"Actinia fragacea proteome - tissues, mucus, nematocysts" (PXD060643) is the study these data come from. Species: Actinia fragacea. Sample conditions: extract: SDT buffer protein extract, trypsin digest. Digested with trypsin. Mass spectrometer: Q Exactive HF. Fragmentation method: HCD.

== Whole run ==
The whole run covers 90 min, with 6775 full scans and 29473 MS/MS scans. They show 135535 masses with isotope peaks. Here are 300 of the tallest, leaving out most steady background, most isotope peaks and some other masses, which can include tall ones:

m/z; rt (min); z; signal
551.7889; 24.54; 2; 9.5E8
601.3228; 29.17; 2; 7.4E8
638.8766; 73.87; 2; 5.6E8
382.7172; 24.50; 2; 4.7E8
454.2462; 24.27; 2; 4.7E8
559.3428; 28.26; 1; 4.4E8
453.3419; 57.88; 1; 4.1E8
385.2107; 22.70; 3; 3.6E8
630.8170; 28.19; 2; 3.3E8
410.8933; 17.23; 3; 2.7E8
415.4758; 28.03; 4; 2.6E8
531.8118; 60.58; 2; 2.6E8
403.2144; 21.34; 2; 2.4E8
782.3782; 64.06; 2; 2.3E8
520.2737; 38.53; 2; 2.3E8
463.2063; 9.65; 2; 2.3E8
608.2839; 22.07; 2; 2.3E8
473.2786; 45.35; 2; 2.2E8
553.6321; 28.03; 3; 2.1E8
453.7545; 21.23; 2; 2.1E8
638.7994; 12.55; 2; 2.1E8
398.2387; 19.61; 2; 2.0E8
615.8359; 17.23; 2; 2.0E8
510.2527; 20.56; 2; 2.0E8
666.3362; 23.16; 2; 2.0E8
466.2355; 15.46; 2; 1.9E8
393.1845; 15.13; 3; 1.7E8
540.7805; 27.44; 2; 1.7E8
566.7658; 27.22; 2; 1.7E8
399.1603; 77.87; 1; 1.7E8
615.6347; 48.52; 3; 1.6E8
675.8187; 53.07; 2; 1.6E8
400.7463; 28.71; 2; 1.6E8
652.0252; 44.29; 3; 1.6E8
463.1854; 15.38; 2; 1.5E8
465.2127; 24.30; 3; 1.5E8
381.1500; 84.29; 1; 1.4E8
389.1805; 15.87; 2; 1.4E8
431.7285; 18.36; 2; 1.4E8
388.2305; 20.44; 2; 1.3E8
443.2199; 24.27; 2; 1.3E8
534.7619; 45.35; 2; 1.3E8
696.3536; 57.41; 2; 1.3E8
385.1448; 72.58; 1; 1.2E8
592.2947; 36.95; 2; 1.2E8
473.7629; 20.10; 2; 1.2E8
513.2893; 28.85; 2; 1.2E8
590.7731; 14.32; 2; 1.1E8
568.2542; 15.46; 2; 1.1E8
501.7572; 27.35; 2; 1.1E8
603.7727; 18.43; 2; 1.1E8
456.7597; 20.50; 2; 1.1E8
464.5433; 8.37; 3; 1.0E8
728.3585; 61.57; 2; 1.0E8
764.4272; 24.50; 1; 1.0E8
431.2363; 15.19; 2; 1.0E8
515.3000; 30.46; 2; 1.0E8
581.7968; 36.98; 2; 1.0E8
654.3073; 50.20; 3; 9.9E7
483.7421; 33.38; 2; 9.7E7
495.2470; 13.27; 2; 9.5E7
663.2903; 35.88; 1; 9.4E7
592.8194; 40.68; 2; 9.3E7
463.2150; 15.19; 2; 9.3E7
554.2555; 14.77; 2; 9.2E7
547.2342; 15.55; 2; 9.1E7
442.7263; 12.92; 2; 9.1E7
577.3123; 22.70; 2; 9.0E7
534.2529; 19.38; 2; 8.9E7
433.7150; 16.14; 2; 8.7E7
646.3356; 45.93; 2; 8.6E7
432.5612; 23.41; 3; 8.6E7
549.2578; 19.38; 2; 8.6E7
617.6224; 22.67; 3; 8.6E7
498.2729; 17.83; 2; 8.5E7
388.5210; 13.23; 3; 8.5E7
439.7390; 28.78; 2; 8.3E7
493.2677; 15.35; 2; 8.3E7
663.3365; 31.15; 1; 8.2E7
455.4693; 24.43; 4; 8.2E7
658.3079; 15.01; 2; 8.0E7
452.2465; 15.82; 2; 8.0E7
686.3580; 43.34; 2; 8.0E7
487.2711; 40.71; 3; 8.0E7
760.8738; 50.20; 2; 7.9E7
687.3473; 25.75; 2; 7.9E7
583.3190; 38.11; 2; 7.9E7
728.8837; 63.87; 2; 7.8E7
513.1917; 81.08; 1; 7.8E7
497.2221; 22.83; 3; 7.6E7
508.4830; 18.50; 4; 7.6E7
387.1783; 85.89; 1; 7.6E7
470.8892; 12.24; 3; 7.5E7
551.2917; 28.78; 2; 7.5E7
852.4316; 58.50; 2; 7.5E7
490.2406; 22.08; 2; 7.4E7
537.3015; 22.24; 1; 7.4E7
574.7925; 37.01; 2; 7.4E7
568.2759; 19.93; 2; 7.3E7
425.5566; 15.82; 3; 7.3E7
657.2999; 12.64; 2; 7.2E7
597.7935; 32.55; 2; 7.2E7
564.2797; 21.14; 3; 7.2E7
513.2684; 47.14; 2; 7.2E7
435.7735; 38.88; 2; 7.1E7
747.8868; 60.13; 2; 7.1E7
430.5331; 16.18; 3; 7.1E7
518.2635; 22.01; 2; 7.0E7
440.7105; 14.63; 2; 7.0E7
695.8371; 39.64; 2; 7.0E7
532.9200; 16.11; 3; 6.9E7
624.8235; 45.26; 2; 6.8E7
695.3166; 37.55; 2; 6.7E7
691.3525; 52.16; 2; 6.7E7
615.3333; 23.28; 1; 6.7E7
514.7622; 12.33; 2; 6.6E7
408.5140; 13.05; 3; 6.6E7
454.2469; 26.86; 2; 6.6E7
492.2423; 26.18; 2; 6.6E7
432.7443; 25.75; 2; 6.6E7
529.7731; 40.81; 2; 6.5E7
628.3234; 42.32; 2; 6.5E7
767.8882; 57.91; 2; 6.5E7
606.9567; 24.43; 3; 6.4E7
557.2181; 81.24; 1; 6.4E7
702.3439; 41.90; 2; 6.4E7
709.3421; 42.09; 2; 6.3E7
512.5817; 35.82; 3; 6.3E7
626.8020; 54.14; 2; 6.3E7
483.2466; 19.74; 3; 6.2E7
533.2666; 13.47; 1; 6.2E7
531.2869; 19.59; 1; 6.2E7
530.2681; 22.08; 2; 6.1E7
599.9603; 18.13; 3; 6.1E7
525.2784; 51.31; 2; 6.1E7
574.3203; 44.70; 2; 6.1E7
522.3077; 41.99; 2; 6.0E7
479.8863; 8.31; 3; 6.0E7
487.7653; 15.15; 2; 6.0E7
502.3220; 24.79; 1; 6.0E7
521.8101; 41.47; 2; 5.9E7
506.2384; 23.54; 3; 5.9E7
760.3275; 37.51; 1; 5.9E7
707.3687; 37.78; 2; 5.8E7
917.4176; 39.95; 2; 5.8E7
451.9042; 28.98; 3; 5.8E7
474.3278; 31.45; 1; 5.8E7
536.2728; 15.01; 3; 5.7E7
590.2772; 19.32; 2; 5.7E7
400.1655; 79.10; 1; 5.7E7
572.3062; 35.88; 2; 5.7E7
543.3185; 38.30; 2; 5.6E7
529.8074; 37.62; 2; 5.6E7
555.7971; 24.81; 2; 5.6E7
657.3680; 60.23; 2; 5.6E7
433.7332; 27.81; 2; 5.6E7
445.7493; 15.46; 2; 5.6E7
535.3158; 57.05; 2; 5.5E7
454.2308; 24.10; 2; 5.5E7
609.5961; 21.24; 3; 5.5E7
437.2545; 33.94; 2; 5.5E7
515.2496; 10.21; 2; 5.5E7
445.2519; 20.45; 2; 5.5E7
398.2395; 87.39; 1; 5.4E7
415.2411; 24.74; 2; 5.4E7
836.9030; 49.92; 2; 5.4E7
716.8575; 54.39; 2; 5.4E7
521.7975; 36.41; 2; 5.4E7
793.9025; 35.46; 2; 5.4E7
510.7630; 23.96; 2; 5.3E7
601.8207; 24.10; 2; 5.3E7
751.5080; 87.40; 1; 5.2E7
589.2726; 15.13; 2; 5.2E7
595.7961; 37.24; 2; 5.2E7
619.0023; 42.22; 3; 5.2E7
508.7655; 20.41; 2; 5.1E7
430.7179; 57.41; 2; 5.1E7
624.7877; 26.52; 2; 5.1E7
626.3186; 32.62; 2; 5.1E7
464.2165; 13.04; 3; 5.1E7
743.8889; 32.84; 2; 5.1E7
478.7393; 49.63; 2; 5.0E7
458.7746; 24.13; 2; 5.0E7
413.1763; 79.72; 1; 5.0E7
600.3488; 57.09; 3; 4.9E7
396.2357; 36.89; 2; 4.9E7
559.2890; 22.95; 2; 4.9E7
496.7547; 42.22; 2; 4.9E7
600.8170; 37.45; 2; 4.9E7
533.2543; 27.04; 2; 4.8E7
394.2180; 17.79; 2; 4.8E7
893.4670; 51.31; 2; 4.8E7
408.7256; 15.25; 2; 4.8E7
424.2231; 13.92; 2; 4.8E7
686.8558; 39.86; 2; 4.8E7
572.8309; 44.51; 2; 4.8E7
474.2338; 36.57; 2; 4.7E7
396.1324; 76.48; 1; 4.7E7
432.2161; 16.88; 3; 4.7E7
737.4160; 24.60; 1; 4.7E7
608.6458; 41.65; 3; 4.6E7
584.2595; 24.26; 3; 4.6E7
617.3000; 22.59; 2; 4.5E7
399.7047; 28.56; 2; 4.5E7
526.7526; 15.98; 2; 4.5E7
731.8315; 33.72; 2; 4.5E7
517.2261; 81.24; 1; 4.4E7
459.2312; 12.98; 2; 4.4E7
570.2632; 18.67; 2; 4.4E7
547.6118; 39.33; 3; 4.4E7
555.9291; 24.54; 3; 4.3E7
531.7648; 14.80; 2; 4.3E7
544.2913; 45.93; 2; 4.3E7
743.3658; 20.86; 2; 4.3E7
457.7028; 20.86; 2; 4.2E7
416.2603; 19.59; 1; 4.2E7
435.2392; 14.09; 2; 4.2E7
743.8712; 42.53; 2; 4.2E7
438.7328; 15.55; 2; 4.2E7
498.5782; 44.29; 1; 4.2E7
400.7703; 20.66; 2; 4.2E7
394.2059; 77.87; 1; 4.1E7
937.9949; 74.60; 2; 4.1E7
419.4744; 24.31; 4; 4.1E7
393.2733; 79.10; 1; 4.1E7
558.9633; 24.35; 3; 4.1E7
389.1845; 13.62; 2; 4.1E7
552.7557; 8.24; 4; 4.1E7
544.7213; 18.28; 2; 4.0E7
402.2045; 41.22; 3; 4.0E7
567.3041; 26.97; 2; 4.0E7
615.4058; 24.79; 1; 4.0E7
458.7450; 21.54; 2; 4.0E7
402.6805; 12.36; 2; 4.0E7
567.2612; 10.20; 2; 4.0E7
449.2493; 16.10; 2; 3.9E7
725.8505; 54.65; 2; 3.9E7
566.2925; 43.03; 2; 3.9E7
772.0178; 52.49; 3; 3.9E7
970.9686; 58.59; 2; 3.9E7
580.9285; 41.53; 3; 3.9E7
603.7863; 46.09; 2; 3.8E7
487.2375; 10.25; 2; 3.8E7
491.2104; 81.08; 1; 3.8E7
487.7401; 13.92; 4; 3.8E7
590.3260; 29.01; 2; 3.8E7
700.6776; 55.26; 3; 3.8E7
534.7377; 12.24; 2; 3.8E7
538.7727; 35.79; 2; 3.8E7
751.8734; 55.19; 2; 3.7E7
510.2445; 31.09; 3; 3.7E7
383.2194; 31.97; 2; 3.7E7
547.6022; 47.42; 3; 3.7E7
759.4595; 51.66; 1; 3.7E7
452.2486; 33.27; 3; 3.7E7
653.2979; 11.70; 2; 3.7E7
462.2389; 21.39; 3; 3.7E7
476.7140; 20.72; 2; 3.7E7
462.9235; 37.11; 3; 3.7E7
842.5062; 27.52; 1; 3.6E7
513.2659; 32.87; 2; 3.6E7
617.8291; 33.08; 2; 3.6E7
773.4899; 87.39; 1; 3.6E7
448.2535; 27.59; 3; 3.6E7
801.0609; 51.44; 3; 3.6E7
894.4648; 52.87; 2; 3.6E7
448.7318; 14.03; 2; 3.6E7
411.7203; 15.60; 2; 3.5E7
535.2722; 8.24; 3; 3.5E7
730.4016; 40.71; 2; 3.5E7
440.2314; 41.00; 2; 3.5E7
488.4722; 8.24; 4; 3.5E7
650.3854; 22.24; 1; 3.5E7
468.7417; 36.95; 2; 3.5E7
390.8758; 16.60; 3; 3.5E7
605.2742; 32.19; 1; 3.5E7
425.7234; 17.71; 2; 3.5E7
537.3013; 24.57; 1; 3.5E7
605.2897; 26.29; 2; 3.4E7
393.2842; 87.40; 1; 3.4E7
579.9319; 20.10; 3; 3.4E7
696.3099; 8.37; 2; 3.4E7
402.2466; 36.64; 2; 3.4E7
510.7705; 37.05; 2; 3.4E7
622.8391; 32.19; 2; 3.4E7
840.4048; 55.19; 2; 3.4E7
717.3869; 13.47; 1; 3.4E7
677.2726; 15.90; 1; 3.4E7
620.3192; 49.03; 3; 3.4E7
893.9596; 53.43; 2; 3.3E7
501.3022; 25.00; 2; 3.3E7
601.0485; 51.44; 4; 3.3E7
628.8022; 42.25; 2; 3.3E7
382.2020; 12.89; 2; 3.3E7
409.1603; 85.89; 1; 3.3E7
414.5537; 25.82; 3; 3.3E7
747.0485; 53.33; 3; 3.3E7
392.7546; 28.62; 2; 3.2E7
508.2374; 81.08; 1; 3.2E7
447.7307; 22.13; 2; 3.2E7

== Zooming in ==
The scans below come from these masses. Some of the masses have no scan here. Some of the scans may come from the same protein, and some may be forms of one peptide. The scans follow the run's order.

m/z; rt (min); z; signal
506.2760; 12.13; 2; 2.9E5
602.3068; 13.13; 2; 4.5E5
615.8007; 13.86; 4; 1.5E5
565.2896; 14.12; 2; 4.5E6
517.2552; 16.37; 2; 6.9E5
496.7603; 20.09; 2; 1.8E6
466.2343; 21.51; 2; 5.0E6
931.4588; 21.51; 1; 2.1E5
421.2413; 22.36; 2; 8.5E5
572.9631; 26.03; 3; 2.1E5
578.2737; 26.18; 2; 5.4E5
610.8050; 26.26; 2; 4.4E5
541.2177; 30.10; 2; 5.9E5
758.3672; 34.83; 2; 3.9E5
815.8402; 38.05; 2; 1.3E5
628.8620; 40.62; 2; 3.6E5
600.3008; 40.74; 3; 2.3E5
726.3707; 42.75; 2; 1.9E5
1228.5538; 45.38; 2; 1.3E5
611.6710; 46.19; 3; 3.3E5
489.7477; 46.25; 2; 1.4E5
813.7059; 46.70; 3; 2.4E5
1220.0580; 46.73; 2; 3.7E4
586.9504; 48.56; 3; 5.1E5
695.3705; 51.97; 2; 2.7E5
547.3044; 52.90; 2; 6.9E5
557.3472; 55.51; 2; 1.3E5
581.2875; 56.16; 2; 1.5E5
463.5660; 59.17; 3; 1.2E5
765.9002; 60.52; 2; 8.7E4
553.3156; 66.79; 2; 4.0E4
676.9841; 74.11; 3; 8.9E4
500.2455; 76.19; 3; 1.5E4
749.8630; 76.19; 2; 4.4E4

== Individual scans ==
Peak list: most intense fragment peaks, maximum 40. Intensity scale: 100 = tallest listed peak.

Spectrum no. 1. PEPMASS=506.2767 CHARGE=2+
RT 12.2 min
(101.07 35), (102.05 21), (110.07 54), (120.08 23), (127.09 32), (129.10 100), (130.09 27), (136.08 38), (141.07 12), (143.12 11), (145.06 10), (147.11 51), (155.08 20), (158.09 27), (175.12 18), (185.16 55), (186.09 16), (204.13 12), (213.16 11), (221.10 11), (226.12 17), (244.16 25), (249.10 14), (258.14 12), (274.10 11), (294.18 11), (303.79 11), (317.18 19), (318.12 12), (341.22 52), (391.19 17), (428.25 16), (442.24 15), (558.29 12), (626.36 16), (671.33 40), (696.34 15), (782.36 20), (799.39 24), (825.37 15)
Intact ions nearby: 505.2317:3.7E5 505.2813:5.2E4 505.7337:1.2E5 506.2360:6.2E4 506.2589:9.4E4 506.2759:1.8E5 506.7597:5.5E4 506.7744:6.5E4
First choice: IVQGGESPPK
Certainty: 0.99
Peak annotations: 147.11 (y1) | 244.16 (y2) | 428.25 (y4) | 799.39 (y8) | 213.16 (b2) | 341.22 (b3) | 671.33 (b7) | 129.10 (y1-H2O) | 130.09 (y1-NH3) | 782.36 (y8-NH3) | 391.19 (y8-H2O++) | 185.16 (a2) | 274.10 (internal GES) | 101.07 (Q immonium) | 102.05 (E immonium)

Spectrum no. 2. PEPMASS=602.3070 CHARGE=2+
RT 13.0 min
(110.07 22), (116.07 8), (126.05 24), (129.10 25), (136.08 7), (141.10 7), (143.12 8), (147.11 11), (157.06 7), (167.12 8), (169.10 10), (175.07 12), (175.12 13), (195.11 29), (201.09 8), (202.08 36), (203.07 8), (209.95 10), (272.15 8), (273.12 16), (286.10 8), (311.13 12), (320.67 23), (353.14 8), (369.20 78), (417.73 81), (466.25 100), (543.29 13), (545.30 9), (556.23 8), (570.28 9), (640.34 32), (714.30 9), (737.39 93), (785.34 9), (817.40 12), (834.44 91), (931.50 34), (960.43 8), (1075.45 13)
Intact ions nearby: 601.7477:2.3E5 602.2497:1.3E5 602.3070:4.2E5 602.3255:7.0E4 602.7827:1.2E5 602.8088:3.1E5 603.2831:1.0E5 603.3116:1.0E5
First choice: SNAPPPPPPSSR
Certainty: 0.99
Peak annotations: 175.12 (y1) | 543.29 (y5) | 640.34 (y6) | 320.67 (y6++) | 737.39 (y7) | 369.20 (y7++) | 834.44 (y8) | 417.73 (y8++) | 931.50 (y9) | 466.25 (y9++) | 202.08 (b2) | 273.12 (b3) | 353.14 (b4-NH3) | 141.10 (internal AP-CO) | 157.06 (internal SS-H2O) | 167.12 (internal PP-CO) | 169.10 (internal AP) | 175.07 (internal SS) | 195.11 (internal PP)

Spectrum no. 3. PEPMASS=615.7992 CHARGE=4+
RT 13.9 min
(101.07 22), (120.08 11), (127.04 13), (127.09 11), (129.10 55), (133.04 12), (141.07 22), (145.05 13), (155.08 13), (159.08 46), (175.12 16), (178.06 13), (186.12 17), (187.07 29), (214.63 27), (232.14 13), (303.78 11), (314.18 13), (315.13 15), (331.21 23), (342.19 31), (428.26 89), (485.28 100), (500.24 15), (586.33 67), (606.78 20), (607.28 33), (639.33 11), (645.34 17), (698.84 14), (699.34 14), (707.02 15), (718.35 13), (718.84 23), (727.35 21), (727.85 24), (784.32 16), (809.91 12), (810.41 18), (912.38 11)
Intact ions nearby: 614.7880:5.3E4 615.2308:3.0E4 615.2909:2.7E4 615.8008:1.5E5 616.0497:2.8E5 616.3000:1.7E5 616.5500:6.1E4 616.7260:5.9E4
First choice: unassigned

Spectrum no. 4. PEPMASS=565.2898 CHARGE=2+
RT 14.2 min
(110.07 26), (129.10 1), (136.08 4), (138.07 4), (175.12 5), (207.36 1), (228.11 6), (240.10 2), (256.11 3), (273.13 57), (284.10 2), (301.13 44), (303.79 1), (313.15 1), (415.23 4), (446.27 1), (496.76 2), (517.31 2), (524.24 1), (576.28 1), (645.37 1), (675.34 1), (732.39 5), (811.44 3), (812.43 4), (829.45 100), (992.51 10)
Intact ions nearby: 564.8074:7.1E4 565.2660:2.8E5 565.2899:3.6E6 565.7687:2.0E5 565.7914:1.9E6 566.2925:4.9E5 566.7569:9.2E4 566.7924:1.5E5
First choice: HYPSQASALR
Certainty: 0.99
Peak annotations: 175.12 (y1) | 446.27 (y4) | 517.31 (y5) | 645.37 (y6) | 732.39 (y7) | 829.45 (y8) | 415.23 (y8++) | 992.51 (y9) | 496.76 (y9++) | 301.13 (b2) | 811.44 (y8-H2O) | 812.43 (y8-NH3) | 273.13 (a2) | 313.15 (internal PSQ) | 110.07 (H immonium) | 136.08 (Y immonium)

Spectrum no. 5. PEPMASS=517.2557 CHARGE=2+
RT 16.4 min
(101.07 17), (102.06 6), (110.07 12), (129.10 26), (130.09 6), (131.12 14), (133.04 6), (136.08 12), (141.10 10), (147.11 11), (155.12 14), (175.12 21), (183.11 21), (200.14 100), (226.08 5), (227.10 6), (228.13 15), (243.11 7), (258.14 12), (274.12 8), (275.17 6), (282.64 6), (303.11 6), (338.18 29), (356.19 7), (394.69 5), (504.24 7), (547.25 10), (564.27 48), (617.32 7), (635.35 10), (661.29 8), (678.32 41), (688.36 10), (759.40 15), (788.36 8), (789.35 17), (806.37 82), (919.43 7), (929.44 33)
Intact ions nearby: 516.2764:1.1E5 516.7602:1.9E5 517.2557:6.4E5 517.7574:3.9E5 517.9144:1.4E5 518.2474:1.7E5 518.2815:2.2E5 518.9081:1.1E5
First choice: NIQNPEYR
Certainty: 0.99
Peak annotations: 175.12 (y1) | 338.18 (y2) | 564.27 (y4) | 282.64 (y4++) | 678.32 (y5) | 806.37 (y6) | 228.13 (b2) | 356.19 (b3) | 547.25 (y4-NH3) | 661.29 (y5-NH3) | 788.36 (y6-H2O) | 789.35 (y6-NH3) | 394.69 (y6-H2O++) | 200.14 (a2) | 227.10 (internal PE) | 243.11 (internal QN) | 101.07 (Q immonium) | 102.06 (E immonium) | 136.08 (Y immonium)

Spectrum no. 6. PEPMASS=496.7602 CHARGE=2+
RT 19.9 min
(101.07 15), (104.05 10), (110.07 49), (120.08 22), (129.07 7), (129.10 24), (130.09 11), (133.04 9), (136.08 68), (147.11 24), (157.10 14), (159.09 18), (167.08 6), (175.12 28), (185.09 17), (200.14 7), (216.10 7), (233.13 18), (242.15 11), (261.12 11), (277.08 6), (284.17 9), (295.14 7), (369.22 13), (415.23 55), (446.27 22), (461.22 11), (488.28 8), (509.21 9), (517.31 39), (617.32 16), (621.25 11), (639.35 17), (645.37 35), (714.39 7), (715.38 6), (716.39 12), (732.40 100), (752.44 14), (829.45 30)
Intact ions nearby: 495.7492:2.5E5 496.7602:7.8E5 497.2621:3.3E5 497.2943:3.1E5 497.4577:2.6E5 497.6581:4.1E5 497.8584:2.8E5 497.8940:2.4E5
Compared with scan 4, the neutral mass is about 137.06 Da lighter. Recurring here: that scan's y1, y4, y5, y6, y7, y8 and y8++.
First choice: YPSQASALR
Certainty: 0.99
Peak annotations: 175.12 (y1) | 446.27 (y4) | 517.31 (y5) | 645.37 (y6) | 732.40 (y7) | 829.45 (y8) | 415.23 (y8++) | 261.12 (b2) | 714.39 (y7-H2O) | 715.38 (y7-NH3) | 233.13 (a2) | 157.10 (internal PS-CO) | 167.08 (internal PS-H2O) | 185.09 (internal PS) | 216.10 (internal SQ) | 101.07 (Q immonium) | 136.08 (Y immonium)

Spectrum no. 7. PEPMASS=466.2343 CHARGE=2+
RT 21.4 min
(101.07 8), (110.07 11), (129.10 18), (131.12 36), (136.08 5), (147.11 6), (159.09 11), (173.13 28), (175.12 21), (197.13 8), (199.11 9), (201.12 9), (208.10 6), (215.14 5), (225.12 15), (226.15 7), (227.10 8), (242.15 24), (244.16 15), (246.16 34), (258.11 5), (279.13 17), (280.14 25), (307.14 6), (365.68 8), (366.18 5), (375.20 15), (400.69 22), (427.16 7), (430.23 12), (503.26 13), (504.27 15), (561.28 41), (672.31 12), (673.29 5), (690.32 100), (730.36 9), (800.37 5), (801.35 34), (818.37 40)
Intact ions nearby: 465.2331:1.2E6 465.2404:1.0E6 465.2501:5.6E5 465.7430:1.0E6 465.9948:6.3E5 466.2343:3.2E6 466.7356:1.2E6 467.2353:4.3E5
First choice: IQEWEAR
Certainty: 0.99
Peak annotations: 175.12 (y1) | 246.16 (y2) | 375.20 (y3) | 561.28 (y4) | 690.32 (y5) | 818.37 (y6) | 242.15 (b2) | 672.31 (y5-H2O) | 673.29 (y5-NH3) | 800.37 (y6-H2O) | 801.35 (y6-NH3) | 400.69 (y6-H2O++) | 225.12 (b2-NH3) | 258.11 (internal QE) | 101.07 (Q immonium) | 159.09 (W immonium)

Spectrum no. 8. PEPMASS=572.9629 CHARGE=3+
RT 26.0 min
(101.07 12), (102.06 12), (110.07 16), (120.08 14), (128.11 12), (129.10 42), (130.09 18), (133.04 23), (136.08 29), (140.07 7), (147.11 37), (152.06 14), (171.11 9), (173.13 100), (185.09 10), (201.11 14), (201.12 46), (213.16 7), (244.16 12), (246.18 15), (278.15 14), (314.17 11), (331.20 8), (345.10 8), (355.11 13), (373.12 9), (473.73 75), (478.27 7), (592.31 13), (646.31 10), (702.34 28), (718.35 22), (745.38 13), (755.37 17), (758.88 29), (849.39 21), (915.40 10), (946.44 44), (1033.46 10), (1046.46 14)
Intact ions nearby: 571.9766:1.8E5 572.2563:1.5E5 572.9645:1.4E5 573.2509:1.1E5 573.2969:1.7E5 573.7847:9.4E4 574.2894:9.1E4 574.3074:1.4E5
First choice: SLLGQDGSQKDDVQVK
Certainty: 0.90
Peak annotations: 147.11 (y1) | 246.18 (y2) | 702.34 (y13++) | 758.88 (y14++) | 201.12 (b2) | 129.10 (y1-H2O) | 130.09 (y1-NH3) | 173.13 (a2) | 101.07 (Q immonium)

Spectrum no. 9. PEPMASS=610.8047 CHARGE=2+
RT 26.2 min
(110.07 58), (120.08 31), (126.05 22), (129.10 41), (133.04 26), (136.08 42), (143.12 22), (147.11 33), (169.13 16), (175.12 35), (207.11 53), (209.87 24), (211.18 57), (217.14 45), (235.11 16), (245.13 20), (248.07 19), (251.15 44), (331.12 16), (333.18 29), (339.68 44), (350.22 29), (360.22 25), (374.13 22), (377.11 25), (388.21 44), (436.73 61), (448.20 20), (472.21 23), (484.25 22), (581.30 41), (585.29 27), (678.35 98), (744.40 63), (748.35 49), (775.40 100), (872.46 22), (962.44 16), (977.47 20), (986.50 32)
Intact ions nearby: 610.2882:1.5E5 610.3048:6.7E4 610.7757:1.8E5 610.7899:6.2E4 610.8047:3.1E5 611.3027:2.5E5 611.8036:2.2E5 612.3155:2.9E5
First choice: SFGGPPPPPPDR
Certainty: 0.99
Peak annotations: 175.12 (y1) | 484.25 (y4) | 581.30 (y5) | 678.35 (y6) | 339.68 (y6++) | 775.40 (y7) | 388.21 (y7++) | 872.46 (y8) | 436.73 (y8++) | 986.50 (y10) | 235.11 (b2) | 207.11 (a2) | 120.08 (F immonium)

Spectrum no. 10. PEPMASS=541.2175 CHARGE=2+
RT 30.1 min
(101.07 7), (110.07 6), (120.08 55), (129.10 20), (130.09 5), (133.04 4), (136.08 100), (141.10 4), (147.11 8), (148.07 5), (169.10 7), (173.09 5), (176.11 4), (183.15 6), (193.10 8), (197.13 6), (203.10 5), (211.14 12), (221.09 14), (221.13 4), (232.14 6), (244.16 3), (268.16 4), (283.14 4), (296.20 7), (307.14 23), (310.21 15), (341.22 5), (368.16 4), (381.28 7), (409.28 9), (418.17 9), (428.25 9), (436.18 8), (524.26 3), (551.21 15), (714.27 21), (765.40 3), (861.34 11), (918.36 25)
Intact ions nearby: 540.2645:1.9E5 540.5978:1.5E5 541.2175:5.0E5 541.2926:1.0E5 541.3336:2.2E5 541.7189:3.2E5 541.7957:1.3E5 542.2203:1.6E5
First choice: YGFYDEC(cam)K
Certainty: 0.99
Peak annotations: 147.11 (y1) | 307.14 (y2) | 436.18 (y3) | 551.21 (y4) | 714.27 (y5) | 861.34 (y6) | 918.36 (y7) | 221.09 (b2) | 368.16 (b3) | 129.10 (y1-H2O) | 130.09 (y1-NH3) | 418.17 (y3-H2O) | 193.10 (a2) | 120.08 (F immonium) | 133.04 (C(cam) immonium) | 136.08 (Y immonium)

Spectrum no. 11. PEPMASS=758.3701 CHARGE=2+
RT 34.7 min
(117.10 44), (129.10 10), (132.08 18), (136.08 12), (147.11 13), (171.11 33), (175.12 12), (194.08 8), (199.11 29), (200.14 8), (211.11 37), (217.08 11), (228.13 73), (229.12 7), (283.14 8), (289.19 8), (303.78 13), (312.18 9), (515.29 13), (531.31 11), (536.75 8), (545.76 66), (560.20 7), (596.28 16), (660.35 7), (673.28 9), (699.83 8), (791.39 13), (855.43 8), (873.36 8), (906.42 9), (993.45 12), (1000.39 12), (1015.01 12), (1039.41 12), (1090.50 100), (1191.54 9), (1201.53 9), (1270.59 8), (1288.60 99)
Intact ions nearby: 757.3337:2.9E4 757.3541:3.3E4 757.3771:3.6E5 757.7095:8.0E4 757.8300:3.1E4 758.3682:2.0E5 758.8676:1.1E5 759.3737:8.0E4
First choice: VQPTPSDMEIEAAK
Certainty: 0.99
Peak annotations: 147.11 (y1) | 289.19 (y3) | 531.31 (y5) | 660.35 (y6) | 791.39 (y7) | 906.42 (y8) | 993.45 (y9) | 1090.50 (y10) | 545.76 (y10++) | 1191.54 (y11) | 596.28 (y11++) | 1288.60 (y12) | 228.13 (b2) | 129.10 (y1-H2O) | 536.75 (y10-H2O++) | 1270.59 (y12-H2O) | 699.83 (y13-H2O++) | 211.11 (b2-NH3) | 200.14 (a2) | 171.11 (internal PT-CO) | 199.11 (internal PT) | 560.20 (internal PSDME) | 673.28 (internal PSDMEI)

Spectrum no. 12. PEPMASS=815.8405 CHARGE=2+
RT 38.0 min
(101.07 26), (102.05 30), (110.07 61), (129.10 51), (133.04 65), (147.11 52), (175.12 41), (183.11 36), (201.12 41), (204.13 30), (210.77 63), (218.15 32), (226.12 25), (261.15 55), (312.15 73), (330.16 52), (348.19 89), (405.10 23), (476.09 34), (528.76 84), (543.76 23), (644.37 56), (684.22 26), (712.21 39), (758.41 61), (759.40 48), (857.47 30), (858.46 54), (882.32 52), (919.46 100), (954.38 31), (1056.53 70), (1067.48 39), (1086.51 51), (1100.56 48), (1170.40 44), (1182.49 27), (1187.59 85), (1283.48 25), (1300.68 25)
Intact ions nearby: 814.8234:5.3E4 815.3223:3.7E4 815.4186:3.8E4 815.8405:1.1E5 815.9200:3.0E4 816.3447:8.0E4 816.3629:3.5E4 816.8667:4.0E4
First choice: C(pyrocam)DGC(cam)VHGLC(cam)QISGGK
Certainty: 0.70
Not ruled out: something unlisted (0.30)
Peak annotations: 147.11 (y1) | 204.13 (y2) | 261.15 (y3) | 348.19 (y4) | 919.46 (y9) | 1056.53 (y10) | 528.76 (y10++) | 476.09 (b4) | 712.21 (b6) | 882.32 (b8) | 1170.40 (b10) | 1283.48 (b11) | 129.10 (y1-H2O) | 684.22 (a6) | 101.07 (Q immonium) | 110.07 (H immonium) | 133.04 (C(cam) immonium)

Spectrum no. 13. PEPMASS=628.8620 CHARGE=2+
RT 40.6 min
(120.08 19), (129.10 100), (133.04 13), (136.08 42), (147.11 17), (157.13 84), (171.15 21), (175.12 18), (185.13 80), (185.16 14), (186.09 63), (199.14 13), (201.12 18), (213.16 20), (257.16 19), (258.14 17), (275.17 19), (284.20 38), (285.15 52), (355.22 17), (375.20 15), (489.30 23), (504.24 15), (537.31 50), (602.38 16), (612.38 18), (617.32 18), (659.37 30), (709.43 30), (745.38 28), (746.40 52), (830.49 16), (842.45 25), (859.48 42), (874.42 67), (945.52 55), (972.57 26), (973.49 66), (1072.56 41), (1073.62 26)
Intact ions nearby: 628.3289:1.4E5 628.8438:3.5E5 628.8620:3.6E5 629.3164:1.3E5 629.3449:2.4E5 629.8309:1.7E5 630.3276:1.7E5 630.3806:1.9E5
First choice: ANVLISPSLSGAK
Certainty: 0.99
Peak annotations: 147.11 (y1) | 275.17 (y3) | 659.37 (y7) | 746.40 (y8) | 859.48 (y9) | 972.57 (y10) | 186.09 (b2) | 285.15 (b3) | 129.10 (y1-H2O) | 201.12 (y2-NH3) | 258.14 (y3-NH3) | 842.45 (y9-NH3) | 257.16 (a3)

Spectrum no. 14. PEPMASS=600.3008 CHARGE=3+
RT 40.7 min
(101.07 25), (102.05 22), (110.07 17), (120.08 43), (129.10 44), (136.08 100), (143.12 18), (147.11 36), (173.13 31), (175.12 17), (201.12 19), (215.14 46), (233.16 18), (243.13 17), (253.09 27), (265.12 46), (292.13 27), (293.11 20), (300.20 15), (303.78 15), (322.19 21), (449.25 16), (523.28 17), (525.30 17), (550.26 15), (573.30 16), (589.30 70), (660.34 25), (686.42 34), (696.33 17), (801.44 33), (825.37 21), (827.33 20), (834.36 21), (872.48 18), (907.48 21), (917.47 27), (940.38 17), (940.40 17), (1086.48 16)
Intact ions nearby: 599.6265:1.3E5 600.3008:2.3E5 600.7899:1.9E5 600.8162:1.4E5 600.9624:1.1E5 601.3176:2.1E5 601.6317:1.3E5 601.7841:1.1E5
First choice: DHTTLQETADSPLTIR at M+1
Certainty: 0.99
Peak annotations: 175.12 (y1) | 300.20 (y5++) | 686.42 (y6) | 801.44 (y7) | 872.48 (y8) | 253.09 (b2) | 696.33 (b6) | 825.37 (b7) | 550.26 (b5-H2O) | 101.07 (Q immonium) | 102.05 (E immonium) | 110.07 (H immonium)

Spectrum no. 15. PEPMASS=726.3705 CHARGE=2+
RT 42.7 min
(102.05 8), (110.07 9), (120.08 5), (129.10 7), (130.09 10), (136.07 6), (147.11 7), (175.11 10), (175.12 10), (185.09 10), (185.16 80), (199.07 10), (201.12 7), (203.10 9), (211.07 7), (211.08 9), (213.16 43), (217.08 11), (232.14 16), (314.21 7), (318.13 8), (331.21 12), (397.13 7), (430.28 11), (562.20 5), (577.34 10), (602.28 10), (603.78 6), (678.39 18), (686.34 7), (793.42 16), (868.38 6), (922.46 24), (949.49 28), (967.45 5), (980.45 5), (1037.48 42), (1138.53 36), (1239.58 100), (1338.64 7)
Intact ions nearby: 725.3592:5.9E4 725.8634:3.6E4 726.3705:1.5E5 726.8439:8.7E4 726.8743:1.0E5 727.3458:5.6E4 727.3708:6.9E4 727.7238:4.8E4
First choice: IVTTDEDTFVVGR
Certainty: 0.99
Peak annotations: 175.12 (y1) | 232.14 (y2) | 331.21 (y3) | 430.28 (y4) | 577.34 (y5) | 678.39 (y6) | 793.42 (y7) | 922.46 (y8) | 1037.48 (y9) | 1138.53 (y10) | 1239.58 (y11) | 1338.64 (y12) | 213.16 (b2) | 314.21 (b3) | 185.16 (a2) | 175.11 (internal TT-CO) | 185.09 (internal TT-H2O) | 199.07 (internal TD-H2O) | 201.12 (internal VT) | 203.10 (internal TT) | 217.08 (internal TD) | 318.13 (internal TTD) | 102.05 (E immonium) | 120.08 (F immonium)

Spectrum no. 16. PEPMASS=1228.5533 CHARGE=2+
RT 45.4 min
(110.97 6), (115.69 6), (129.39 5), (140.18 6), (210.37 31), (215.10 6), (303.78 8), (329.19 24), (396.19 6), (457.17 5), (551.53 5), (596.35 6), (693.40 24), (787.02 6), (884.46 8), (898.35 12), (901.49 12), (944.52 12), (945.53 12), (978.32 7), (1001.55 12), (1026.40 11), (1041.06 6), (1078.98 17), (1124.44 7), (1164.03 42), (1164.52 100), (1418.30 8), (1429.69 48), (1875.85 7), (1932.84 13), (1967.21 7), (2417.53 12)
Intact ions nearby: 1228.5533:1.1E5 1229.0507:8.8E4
First choice: GAP(ox)GPQGPC(cam)GMPGNC(cam)GPPGPPGLPGR at M+1
Certainty: 0.90
Peak annotations: 329.19 (y3) | 596.35 (y6) | 693.40 (y7) | 944.52 (y10) | 1001.55 (y11) | 1429.69 (y15) | 1078.98 (y22++) | 1164.03 (y24++) | 396.19 (b5) | 1026.40 (b11) | 1164.52 (y24++ isotope)

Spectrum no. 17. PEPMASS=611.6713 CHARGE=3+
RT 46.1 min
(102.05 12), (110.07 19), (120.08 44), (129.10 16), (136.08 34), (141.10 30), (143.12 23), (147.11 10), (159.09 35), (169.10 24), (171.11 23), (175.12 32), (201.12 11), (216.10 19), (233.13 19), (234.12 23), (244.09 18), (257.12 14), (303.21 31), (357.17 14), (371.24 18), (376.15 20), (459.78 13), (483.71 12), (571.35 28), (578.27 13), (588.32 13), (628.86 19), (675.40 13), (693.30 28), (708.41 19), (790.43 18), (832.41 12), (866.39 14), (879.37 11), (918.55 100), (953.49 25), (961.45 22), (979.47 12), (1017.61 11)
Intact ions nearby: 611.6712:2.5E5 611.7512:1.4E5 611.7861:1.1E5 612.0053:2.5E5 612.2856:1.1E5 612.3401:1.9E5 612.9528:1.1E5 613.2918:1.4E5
First choice: APYDIQQVPIHTVPVR
Certainty: 0.90
Peak annotations: 175.12 (y1) | 371.24 (y3) | 571.35 (y5) | 708.41 (y6) | 918.55 (y8) | 459.78 (y8++) | 1017.61 (y9) | 169.10 (b2) | 628.86 (y11-NH3++) | 141.10 (a2) | 357.17 (internal DIQ) | 376.15 (internal PYD) | 110.07 (H immonium) | 136.08 (Y immonium)

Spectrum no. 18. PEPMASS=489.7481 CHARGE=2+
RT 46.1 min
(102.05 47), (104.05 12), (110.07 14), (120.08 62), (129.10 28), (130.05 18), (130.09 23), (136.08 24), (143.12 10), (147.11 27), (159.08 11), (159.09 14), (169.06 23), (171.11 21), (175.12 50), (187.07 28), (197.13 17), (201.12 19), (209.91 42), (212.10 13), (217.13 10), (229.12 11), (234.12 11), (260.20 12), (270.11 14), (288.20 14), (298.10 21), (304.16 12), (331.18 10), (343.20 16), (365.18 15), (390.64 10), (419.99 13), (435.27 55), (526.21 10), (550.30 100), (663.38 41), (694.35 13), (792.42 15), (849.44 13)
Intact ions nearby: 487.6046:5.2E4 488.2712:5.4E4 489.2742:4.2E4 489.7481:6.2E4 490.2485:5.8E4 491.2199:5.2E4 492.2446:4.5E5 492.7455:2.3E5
First choice: EGELDFIR
Certainty: 0.99
Peak annotations: 175.12 (y1) | 288.20 (y2) | 435.27 (y3) | 550.30 (y4) | 663.38 (y5) | 792.42 (y6) | 849.44 (y7) | 187.07 (b2) | 169.06 (b2-H2O) | 298.10 (b3-H2O) | 526.21 (b5-H2O) | 102.05 (a1) | 159.08 (a2) | 201.12 (internal LD-CO) | 229.12 (internal LD) | 120.08 (F immonium)

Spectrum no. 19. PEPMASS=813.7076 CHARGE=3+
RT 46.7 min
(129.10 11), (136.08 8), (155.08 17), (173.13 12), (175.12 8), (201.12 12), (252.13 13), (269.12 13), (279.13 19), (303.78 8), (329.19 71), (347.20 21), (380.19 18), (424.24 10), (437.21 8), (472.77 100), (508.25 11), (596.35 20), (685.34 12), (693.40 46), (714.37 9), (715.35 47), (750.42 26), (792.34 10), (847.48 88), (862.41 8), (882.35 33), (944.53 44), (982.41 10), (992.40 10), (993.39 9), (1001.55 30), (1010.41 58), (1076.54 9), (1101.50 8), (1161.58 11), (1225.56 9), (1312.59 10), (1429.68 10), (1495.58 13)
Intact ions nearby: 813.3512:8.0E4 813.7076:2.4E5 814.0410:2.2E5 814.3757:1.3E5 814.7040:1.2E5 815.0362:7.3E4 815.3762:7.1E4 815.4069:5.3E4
First choice: GAPGPQGPC(cam)GMPGNC(cam)GPPGPPGLPGR
Certainty: 0.90
Peak annotations: 175.12 (y1) | 329.19 (y3) | 596.35 (y6) | 693.40 (y7) | 347.20 (y7++) | 750.42 (y8) | 847.48 (y9) | 424.24 (y9++) | 944.53 (y10) | 472.77 (y10++) | 1001.55 (y11) | 1161.58 (y12) | 1429.68 (y15) | 715.35 (y15++) | 380.19 (b5) | 508.25 (b6) | 1010.41 (b11) | 1495.58 (b16) | 992.40 (b11-H2O) | 993.39 (b11-NH3) | 982.41 (a11) | 155.08 (internal PG) | 252.13 (internal PGP) | 269.12 (internal PGN) | 437.21 (internal PGPQG)

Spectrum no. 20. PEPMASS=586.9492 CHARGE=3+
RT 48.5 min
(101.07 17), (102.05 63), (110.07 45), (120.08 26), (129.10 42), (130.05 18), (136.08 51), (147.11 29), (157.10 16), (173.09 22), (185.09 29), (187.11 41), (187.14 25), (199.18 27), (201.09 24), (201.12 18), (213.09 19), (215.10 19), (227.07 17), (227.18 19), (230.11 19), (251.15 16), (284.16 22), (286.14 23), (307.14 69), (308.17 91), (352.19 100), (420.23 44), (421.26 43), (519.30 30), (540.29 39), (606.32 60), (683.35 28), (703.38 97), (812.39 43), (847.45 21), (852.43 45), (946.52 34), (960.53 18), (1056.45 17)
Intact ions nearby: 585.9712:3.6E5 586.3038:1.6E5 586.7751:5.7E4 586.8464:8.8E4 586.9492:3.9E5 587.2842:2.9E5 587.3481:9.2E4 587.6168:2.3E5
First choice: no reliable match

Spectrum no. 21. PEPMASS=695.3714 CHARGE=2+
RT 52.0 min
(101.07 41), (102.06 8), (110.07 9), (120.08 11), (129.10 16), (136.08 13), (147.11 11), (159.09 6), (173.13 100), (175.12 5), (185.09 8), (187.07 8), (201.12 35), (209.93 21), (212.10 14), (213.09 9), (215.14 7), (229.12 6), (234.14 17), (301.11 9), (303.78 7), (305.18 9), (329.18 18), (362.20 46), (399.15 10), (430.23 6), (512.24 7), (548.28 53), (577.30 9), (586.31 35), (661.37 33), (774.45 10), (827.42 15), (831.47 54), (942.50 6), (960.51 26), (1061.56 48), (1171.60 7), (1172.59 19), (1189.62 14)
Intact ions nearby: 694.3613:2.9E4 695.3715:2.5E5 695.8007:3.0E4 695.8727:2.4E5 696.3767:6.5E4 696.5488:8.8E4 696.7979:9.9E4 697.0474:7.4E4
First choice: SIQTEGLLWGASK
Certainty: 0.99
Peak annotations: 147.11 (y1) | 234.14 (y2) | 305.18 (y3) | 362.20 (y4) | 548.28 (y5) | 661.37 (y6) | 774.45 (y7) | 831.47 (y8) | 960.51 (y9) | 1061.56 (y10) | 1189.62 (y11) | 201.12 (b2) | 329.18 (b3) | 430.23 (b4) | 129.10 (y1-H2O) | 942.50 (y9-H2O) | 1171.60 (y11-H2O) | 1172.59 (y11-NH3) | 586.31 (y11-H2O++) | 173.13 (a2) | 187.07 (internal EG) | 101.07 (Q immonium) | 102.06 (E immonium) | 159.09 (W immonium)

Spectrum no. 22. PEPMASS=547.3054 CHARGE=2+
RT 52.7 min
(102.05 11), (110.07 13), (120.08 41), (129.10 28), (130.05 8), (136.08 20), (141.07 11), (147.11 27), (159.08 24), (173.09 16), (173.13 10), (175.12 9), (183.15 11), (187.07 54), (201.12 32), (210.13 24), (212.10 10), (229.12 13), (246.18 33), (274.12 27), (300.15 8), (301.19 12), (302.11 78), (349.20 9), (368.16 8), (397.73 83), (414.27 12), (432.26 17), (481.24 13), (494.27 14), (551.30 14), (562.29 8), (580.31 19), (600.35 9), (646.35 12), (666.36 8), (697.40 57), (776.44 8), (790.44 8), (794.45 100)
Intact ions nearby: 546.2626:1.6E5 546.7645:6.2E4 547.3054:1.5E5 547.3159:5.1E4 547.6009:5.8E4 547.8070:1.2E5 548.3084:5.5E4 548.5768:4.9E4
First choice: GELPPWLGPK
Certainty: 0.99
Peak annotations: 147.11 (y1) | 301.19 (y3) | 414.27 (y4) | 600.35 (y5) | 697.40 (y6) | 349.20 (y6++) | 794.45 (y7) | 397.73 (y7++) | 187.07 (b2) | 300.15 (b3) | 129.10 (y1-H2O) | 159.08 (a2) | 494.27 (internal LPPW) | 551.30 (internal PPWLG) | 102.05 (E immonium)

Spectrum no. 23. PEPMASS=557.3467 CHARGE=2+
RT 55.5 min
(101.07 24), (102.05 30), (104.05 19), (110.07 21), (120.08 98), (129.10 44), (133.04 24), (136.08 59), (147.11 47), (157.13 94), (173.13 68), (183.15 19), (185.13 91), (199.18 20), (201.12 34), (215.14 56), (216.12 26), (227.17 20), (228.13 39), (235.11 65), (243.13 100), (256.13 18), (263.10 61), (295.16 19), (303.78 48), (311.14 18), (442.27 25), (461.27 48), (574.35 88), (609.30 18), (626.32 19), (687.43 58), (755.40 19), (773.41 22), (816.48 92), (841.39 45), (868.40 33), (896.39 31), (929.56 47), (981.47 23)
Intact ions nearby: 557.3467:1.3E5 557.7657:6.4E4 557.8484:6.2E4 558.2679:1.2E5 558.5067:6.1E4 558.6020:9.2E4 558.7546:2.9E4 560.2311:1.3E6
First choice: ALIEIISQVK
Certainty: 0.99
Peak annotations: 147.11 (y1) | 461.27 (y4) | 574.35 (y5) | 687.43 (y6) | 816.48 (y7) | 929.56 (y8) | 185.13 (b2) | 129.10 (y1-H2O) | 157.13 (a2) | 101.07 (Q immonium) | 102.05 (E immonium)

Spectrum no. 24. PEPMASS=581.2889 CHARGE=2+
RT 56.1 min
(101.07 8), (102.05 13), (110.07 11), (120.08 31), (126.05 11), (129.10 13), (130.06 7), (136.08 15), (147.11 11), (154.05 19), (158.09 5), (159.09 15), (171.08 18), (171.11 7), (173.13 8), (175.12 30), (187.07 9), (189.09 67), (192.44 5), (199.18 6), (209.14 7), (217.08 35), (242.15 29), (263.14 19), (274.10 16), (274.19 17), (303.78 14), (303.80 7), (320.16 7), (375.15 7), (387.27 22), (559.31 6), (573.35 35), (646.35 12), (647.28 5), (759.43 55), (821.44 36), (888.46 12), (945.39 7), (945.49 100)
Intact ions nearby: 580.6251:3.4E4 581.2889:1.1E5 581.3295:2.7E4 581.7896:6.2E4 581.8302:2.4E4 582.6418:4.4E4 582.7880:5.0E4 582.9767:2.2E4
First choice: SEGEWWLVR
Certainty: 0.99
Peak annotations: 175.12 (y1) | 274.19 (y2) | 387.27 (y3) | 573.35 (y4) | 759.43 (y5) | 888.46 (y6) | 945.49 (y7) | 217.08 (b2) | 274.10 (b3) | 158.09 (y1-NH3) | 189.09 (a2) | 187.07 (internal EG) | 102.05 (E immonium) | 159.09 (W immonium)

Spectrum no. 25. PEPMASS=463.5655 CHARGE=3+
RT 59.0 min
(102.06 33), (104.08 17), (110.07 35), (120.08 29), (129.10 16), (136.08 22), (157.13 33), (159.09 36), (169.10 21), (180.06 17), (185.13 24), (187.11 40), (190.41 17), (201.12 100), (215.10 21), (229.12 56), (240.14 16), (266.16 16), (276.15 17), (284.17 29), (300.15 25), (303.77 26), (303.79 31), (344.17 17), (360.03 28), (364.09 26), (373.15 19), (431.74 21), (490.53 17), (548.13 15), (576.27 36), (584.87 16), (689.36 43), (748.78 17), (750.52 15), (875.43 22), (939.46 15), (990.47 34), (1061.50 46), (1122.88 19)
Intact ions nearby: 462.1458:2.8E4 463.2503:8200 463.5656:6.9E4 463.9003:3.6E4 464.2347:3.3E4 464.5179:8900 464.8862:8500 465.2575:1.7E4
First choice: VDLADWLEYHK
Certainty: 0.99
Peak annotations: 284.17 (y2) | 576.27 (y4) | 689.36 (y5) | 875.43 (y6) | 990.47 (y7) | 1061.50 (y8) | 215.10 (b2) | 129.10 (y1-H2O) | 266.16 (y2-H2O) | 187.11 (a2) | 300.15 (internal DLA) | 373.15 (internal ADW) | 102.06 (E immonium) | 110.07 (H immonium) | 136.08 (Y immonium) | 159.09 (W immonium)

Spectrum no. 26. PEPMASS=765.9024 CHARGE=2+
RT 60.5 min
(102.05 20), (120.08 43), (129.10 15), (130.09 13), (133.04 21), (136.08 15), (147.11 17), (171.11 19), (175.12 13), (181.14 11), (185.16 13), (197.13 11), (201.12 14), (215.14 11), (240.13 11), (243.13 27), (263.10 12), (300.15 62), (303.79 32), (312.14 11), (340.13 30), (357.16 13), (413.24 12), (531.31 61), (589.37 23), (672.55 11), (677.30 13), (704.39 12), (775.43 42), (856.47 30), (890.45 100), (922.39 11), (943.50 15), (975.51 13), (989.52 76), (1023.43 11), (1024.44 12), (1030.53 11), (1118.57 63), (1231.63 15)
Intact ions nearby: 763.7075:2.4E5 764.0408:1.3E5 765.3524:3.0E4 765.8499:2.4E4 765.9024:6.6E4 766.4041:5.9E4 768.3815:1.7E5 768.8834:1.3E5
First choice: LGELEVDADSLTLR
Certainty: 0.99
Peak annotations: 175.12 (y1) | 589.37 (y5) | 704.39 (y6) | 775.43 (y7) | 890.45 (y8) | 989.52 (y9) | 1118.57 (y10) | 171.11 (b2) | 300.15 (b3) | 413.24 (b4) | 197.13 (internal LT-H2O) | 201.12 (internal SL) | 215.14 (internal LT) | 243.13 (internal EL) | 102.05 (E immonium)

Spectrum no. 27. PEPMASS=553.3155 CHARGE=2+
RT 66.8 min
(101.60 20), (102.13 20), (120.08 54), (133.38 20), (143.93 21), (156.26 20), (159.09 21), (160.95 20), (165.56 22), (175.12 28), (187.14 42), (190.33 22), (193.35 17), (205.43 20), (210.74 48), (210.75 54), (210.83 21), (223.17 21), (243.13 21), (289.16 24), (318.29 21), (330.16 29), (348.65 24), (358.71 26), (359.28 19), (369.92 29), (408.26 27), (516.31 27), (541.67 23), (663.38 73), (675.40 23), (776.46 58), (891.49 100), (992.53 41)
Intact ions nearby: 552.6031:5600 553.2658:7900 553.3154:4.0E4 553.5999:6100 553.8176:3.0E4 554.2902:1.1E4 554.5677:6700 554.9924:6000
First choice: LTDLFELVR
Certainty: 0.99
Peak annotations: 175.12 (y1) | 516.31 (y4) | 663.38 (y5) | 776.46 (y6) | 891.49 (y7) | 992.53 (y8) | 330.16 (b3) | 187.14 (a2) | 243.13 (internal EL) | 120.08 (F immonium)

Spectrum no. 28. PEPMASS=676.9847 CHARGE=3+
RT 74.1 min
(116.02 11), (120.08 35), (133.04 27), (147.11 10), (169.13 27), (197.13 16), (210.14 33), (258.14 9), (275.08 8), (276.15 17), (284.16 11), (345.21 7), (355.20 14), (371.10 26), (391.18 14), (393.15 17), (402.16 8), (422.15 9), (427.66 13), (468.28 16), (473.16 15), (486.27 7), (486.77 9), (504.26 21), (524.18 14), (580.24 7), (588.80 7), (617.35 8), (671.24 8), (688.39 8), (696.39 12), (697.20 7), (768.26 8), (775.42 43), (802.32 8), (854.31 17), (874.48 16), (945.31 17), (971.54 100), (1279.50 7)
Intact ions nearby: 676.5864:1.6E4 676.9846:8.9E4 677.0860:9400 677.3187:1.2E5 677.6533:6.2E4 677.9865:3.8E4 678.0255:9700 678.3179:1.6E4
First choice: FTDC(cam)FNC(cam)LPVSAILDEK
Certainty: 0.99
Peak annotations: 147.11 (y1) | 276.15 (y2) | 391.18 (y3) | 504.26 (y4) | 617.35 (y5) | 688.39 (y6) | 775.42 (y7) | 874.48 (y8) | 971.54 (y9) | 486.27 (y9++) | 524.18 (b4) | 671.24 (b5) | 945.31 (b7) | 258.14 (y2-H2O) | 768.26 (b6-NH3) | 169.13 (internal PV-CO) | 197.13 (internal PV) | 275.08 (internal NC(cam)) | 284.16 (internal PVS) | 355.20 (internal PVSA) | 422.15 (internal C(cam)FN) | 468.28 (internal PVSAI) | 120.08 (F immonium) | 133.04 (C(cam) immonium)

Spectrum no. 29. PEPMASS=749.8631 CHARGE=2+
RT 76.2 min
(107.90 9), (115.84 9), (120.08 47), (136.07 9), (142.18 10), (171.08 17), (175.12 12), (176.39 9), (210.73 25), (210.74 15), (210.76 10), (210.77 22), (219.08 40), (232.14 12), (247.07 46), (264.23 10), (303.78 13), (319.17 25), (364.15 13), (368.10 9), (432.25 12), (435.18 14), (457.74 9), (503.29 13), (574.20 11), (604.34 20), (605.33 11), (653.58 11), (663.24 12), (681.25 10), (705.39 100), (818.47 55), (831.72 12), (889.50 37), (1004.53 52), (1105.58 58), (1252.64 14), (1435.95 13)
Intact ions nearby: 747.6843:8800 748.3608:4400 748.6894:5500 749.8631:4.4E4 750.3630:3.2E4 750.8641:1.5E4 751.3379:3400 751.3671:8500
First choice: DMFTDAITTALSGR
Certainty: 0.99
Peak annotations: 175.12 (y1) | 232.14 (y2) | 319.17 (y3) | 432.25 (y4) | 503.29 (y5) | 604.34 (y6) | 705.39 (y7) | 818.47 (y8) | 889.50 (y9) | 1004.53 (y10) | 1105.58 (y11) | 1252.64 (y12) | 247.07 (b2) | 681.25 (b6) | 663.24 (b6-H2O) | 219.08 (a2) | 364.15 (internal FTD) | 435.18 (internal FTDA) | 120.08 (F immonium)

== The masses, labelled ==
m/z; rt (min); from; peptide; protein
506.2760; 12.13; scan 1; IVQGGESPPK; Trichohyalin-like isoform X1 (A0A6P8IDH8)
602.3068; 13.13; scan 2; SNAPPPPPPSSR; Basic proline-rich protein-like (A0A6P8I7J9)
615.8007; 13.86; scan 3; unknown; -
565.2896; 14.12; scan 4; HYPSQASALR; Eukaryotic translation initiation factor 5A (A0A6P8HHL6)
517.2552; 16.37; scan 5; NIQNPEYR; Trichohyalin-like isoform X1 (A0A6P8IDH8)
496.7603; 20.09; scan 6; YPSQASALR; Eukaryotic translation initiation factor 5A (A0A6P8HHL6)
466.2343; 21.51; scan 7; IQEWEAR; Tropomyosin-2-like (A0A6P8IIC1)
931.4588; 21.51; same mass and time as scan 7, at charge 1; IQEWEAR; Tropomyosin-2-like (A0A6P8IIC1)
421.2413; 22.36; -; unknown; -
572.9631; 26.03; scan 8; SLLGQDGSQKDDVQVK; Eukaryotic translation initiation factor 5A (A0A6P8HHL6)
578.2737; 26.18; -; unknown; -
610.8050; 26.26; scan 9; SFGGPPPPPPDR; Basic proline-rich protein-like (A0A6P8I7J9)
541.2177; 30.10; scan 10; YGFYDEC(cam)K; Serine/threonine-protein phosphatase (A0A6P8HCM8)
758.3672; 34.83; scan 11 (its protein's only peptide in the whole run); VQPTPSDMEIEAAK; type I protein arginine methyltransferase (A0A6P8I9K1) (rests on one peptide)
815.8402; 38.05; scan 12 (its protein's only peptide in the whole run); C(pyrocam)DGC(cam)VHGLC(cam)QISGGK (uncertain); Neurogenic locus notch homolog protein 1-like (A0A6P8IF13), if the peptide is right (rests on one peptide)
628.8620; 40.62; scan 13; ANVLISPSLSGAK; Trichohyalin-like isoform X1 (A0A6P8IDH8)
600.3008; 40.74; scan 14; DHTTLQETADSPLTIR at M+1; acid phosphatase (A0A6P8I9V8)
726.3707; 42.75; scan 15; IVTTDEDTFVVGR; Uncharacterized protein LOC116294664 isoform X1 (A0A6P8HZX9)
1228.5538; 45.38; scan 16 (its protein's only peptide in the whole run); GAP(ox)GPQGPC(cam)GMPGNC(cam)GPPGPPGLPGR at M+1; Cuticle collagen 1-like (A0A6P8I6L0) (rests on one peptide)
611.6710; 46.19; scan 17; APYDIQQVPIHTVPVR; acid phosphatase (A0A6P8I9V8)
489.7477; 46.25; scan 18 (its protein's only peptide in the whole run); EGELDFIR; Major vault protein (A0A6P8HEW9) (rests on one peptide)
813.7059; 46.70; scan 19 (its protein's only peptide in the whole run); GAPGPQGPC(cam)GMPGNC(cam)GPPGPPGLPGR; Cuticle collagen 1-like (A0A6P8I6L0) (rests on one peptide)
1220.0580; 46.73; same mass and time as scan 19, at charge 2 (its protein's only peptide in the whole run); GAPGPQGPC(cam)GMPGNC(cam)GPPGPPGLPGR; Cuticle collagen 1-like (A0A6P8I6L0) (rests on one peptide)
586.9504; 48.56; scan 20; unknown; -
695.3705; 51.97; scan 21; SIQTEGLLWGASK; Elongation factor 1-delta-like isoform X1 (A0A6P8HL25)
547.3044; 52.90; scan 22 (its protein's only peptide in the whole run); GELPPWLGPK; Uncharacterized protein LOC116303982 (A0A6P8IRA4) (rests on one peptide)
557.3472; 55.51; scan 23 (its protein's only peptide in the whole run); ALIEIISQVK; Deoxyuridine 5'-triphosphate nucleotidohydrolase (A0A6P8HUM0) (rests on one peptide)
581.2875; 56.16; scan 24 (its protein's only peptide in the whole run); SEGEWWLVR; SH3 and PX domain-containing protein 2A-like (A0A6P8I9B6) (rests on one peptide)
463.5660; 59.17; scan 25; VDLADWLEYHK; acid phosphatase (A0A6P8I9V8)
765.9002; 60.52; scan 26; LGELEVDADSLTLR; von Willebrand factor D and EGF domain-containing protein-like (A0A6P8IRQ8)
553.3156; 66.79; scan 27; LTDLFELVR; Uncharacterized protein LOC116290055 (A0A6P8HJX8)
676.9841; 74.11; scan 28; FTDC(cam)FNC(cam)LPVSAILDEK; Serine/threonine-protein phosphatase (A0A6P8HCM8)
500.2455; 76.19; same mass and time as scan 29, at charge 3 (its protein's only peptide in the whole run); DMFTDAITTALSGR; Ubiquitin-like protein 7 (A0A6P8IDS7) (rests on one peptide)
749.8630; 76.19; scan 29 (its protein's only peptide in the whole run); DMFTDAITTALSGR; Ubiquitin-like protein 7 (A0A6P8IDS7) (rests on one peptide)

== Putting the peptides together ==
- Scans 1, 5 and 13: 3 peptides of Trichohyalin-like isoform X1 (LOC116299023, A0A6P8IDH8, Actinia tenebrosa). These scans cover residues 272-281, 1356-1368 and 1434-1441 of its 2208 residues.
- Scans 2 and 9: 2 peptides of Basic proline-rich protein-like (LOC116296730, A0A6P8I7J9, Actinia tenebrosa). These scans cover residues 225-236 and 452-463 of its 590 residues.
- Scans 4, 6 and 8: 3 peptides of Eukaryotic translation initiation factor 5A (LOC116291404, A0A6P8HHL6, Actinia tenebrosa). These scans cover residues 15-24 and 99-114 of its 154 residues.
- Scans 10 and 28: 2 peptides of Serine/threonine-protein phosphatase (LOC116287876, A0A6P8HCM8, Actinia tenebrosa). These scans cover residues 134-141 and 152-168 of its 328 residues.
- Scans 14, 17 and 25: 3 peptides of acid phosphatase (LOC116300162, A0A6P8I9V8, Actinia tenebrosa). These scans cover residues 64-79, 150-165 and 249-259 of its 473 residues.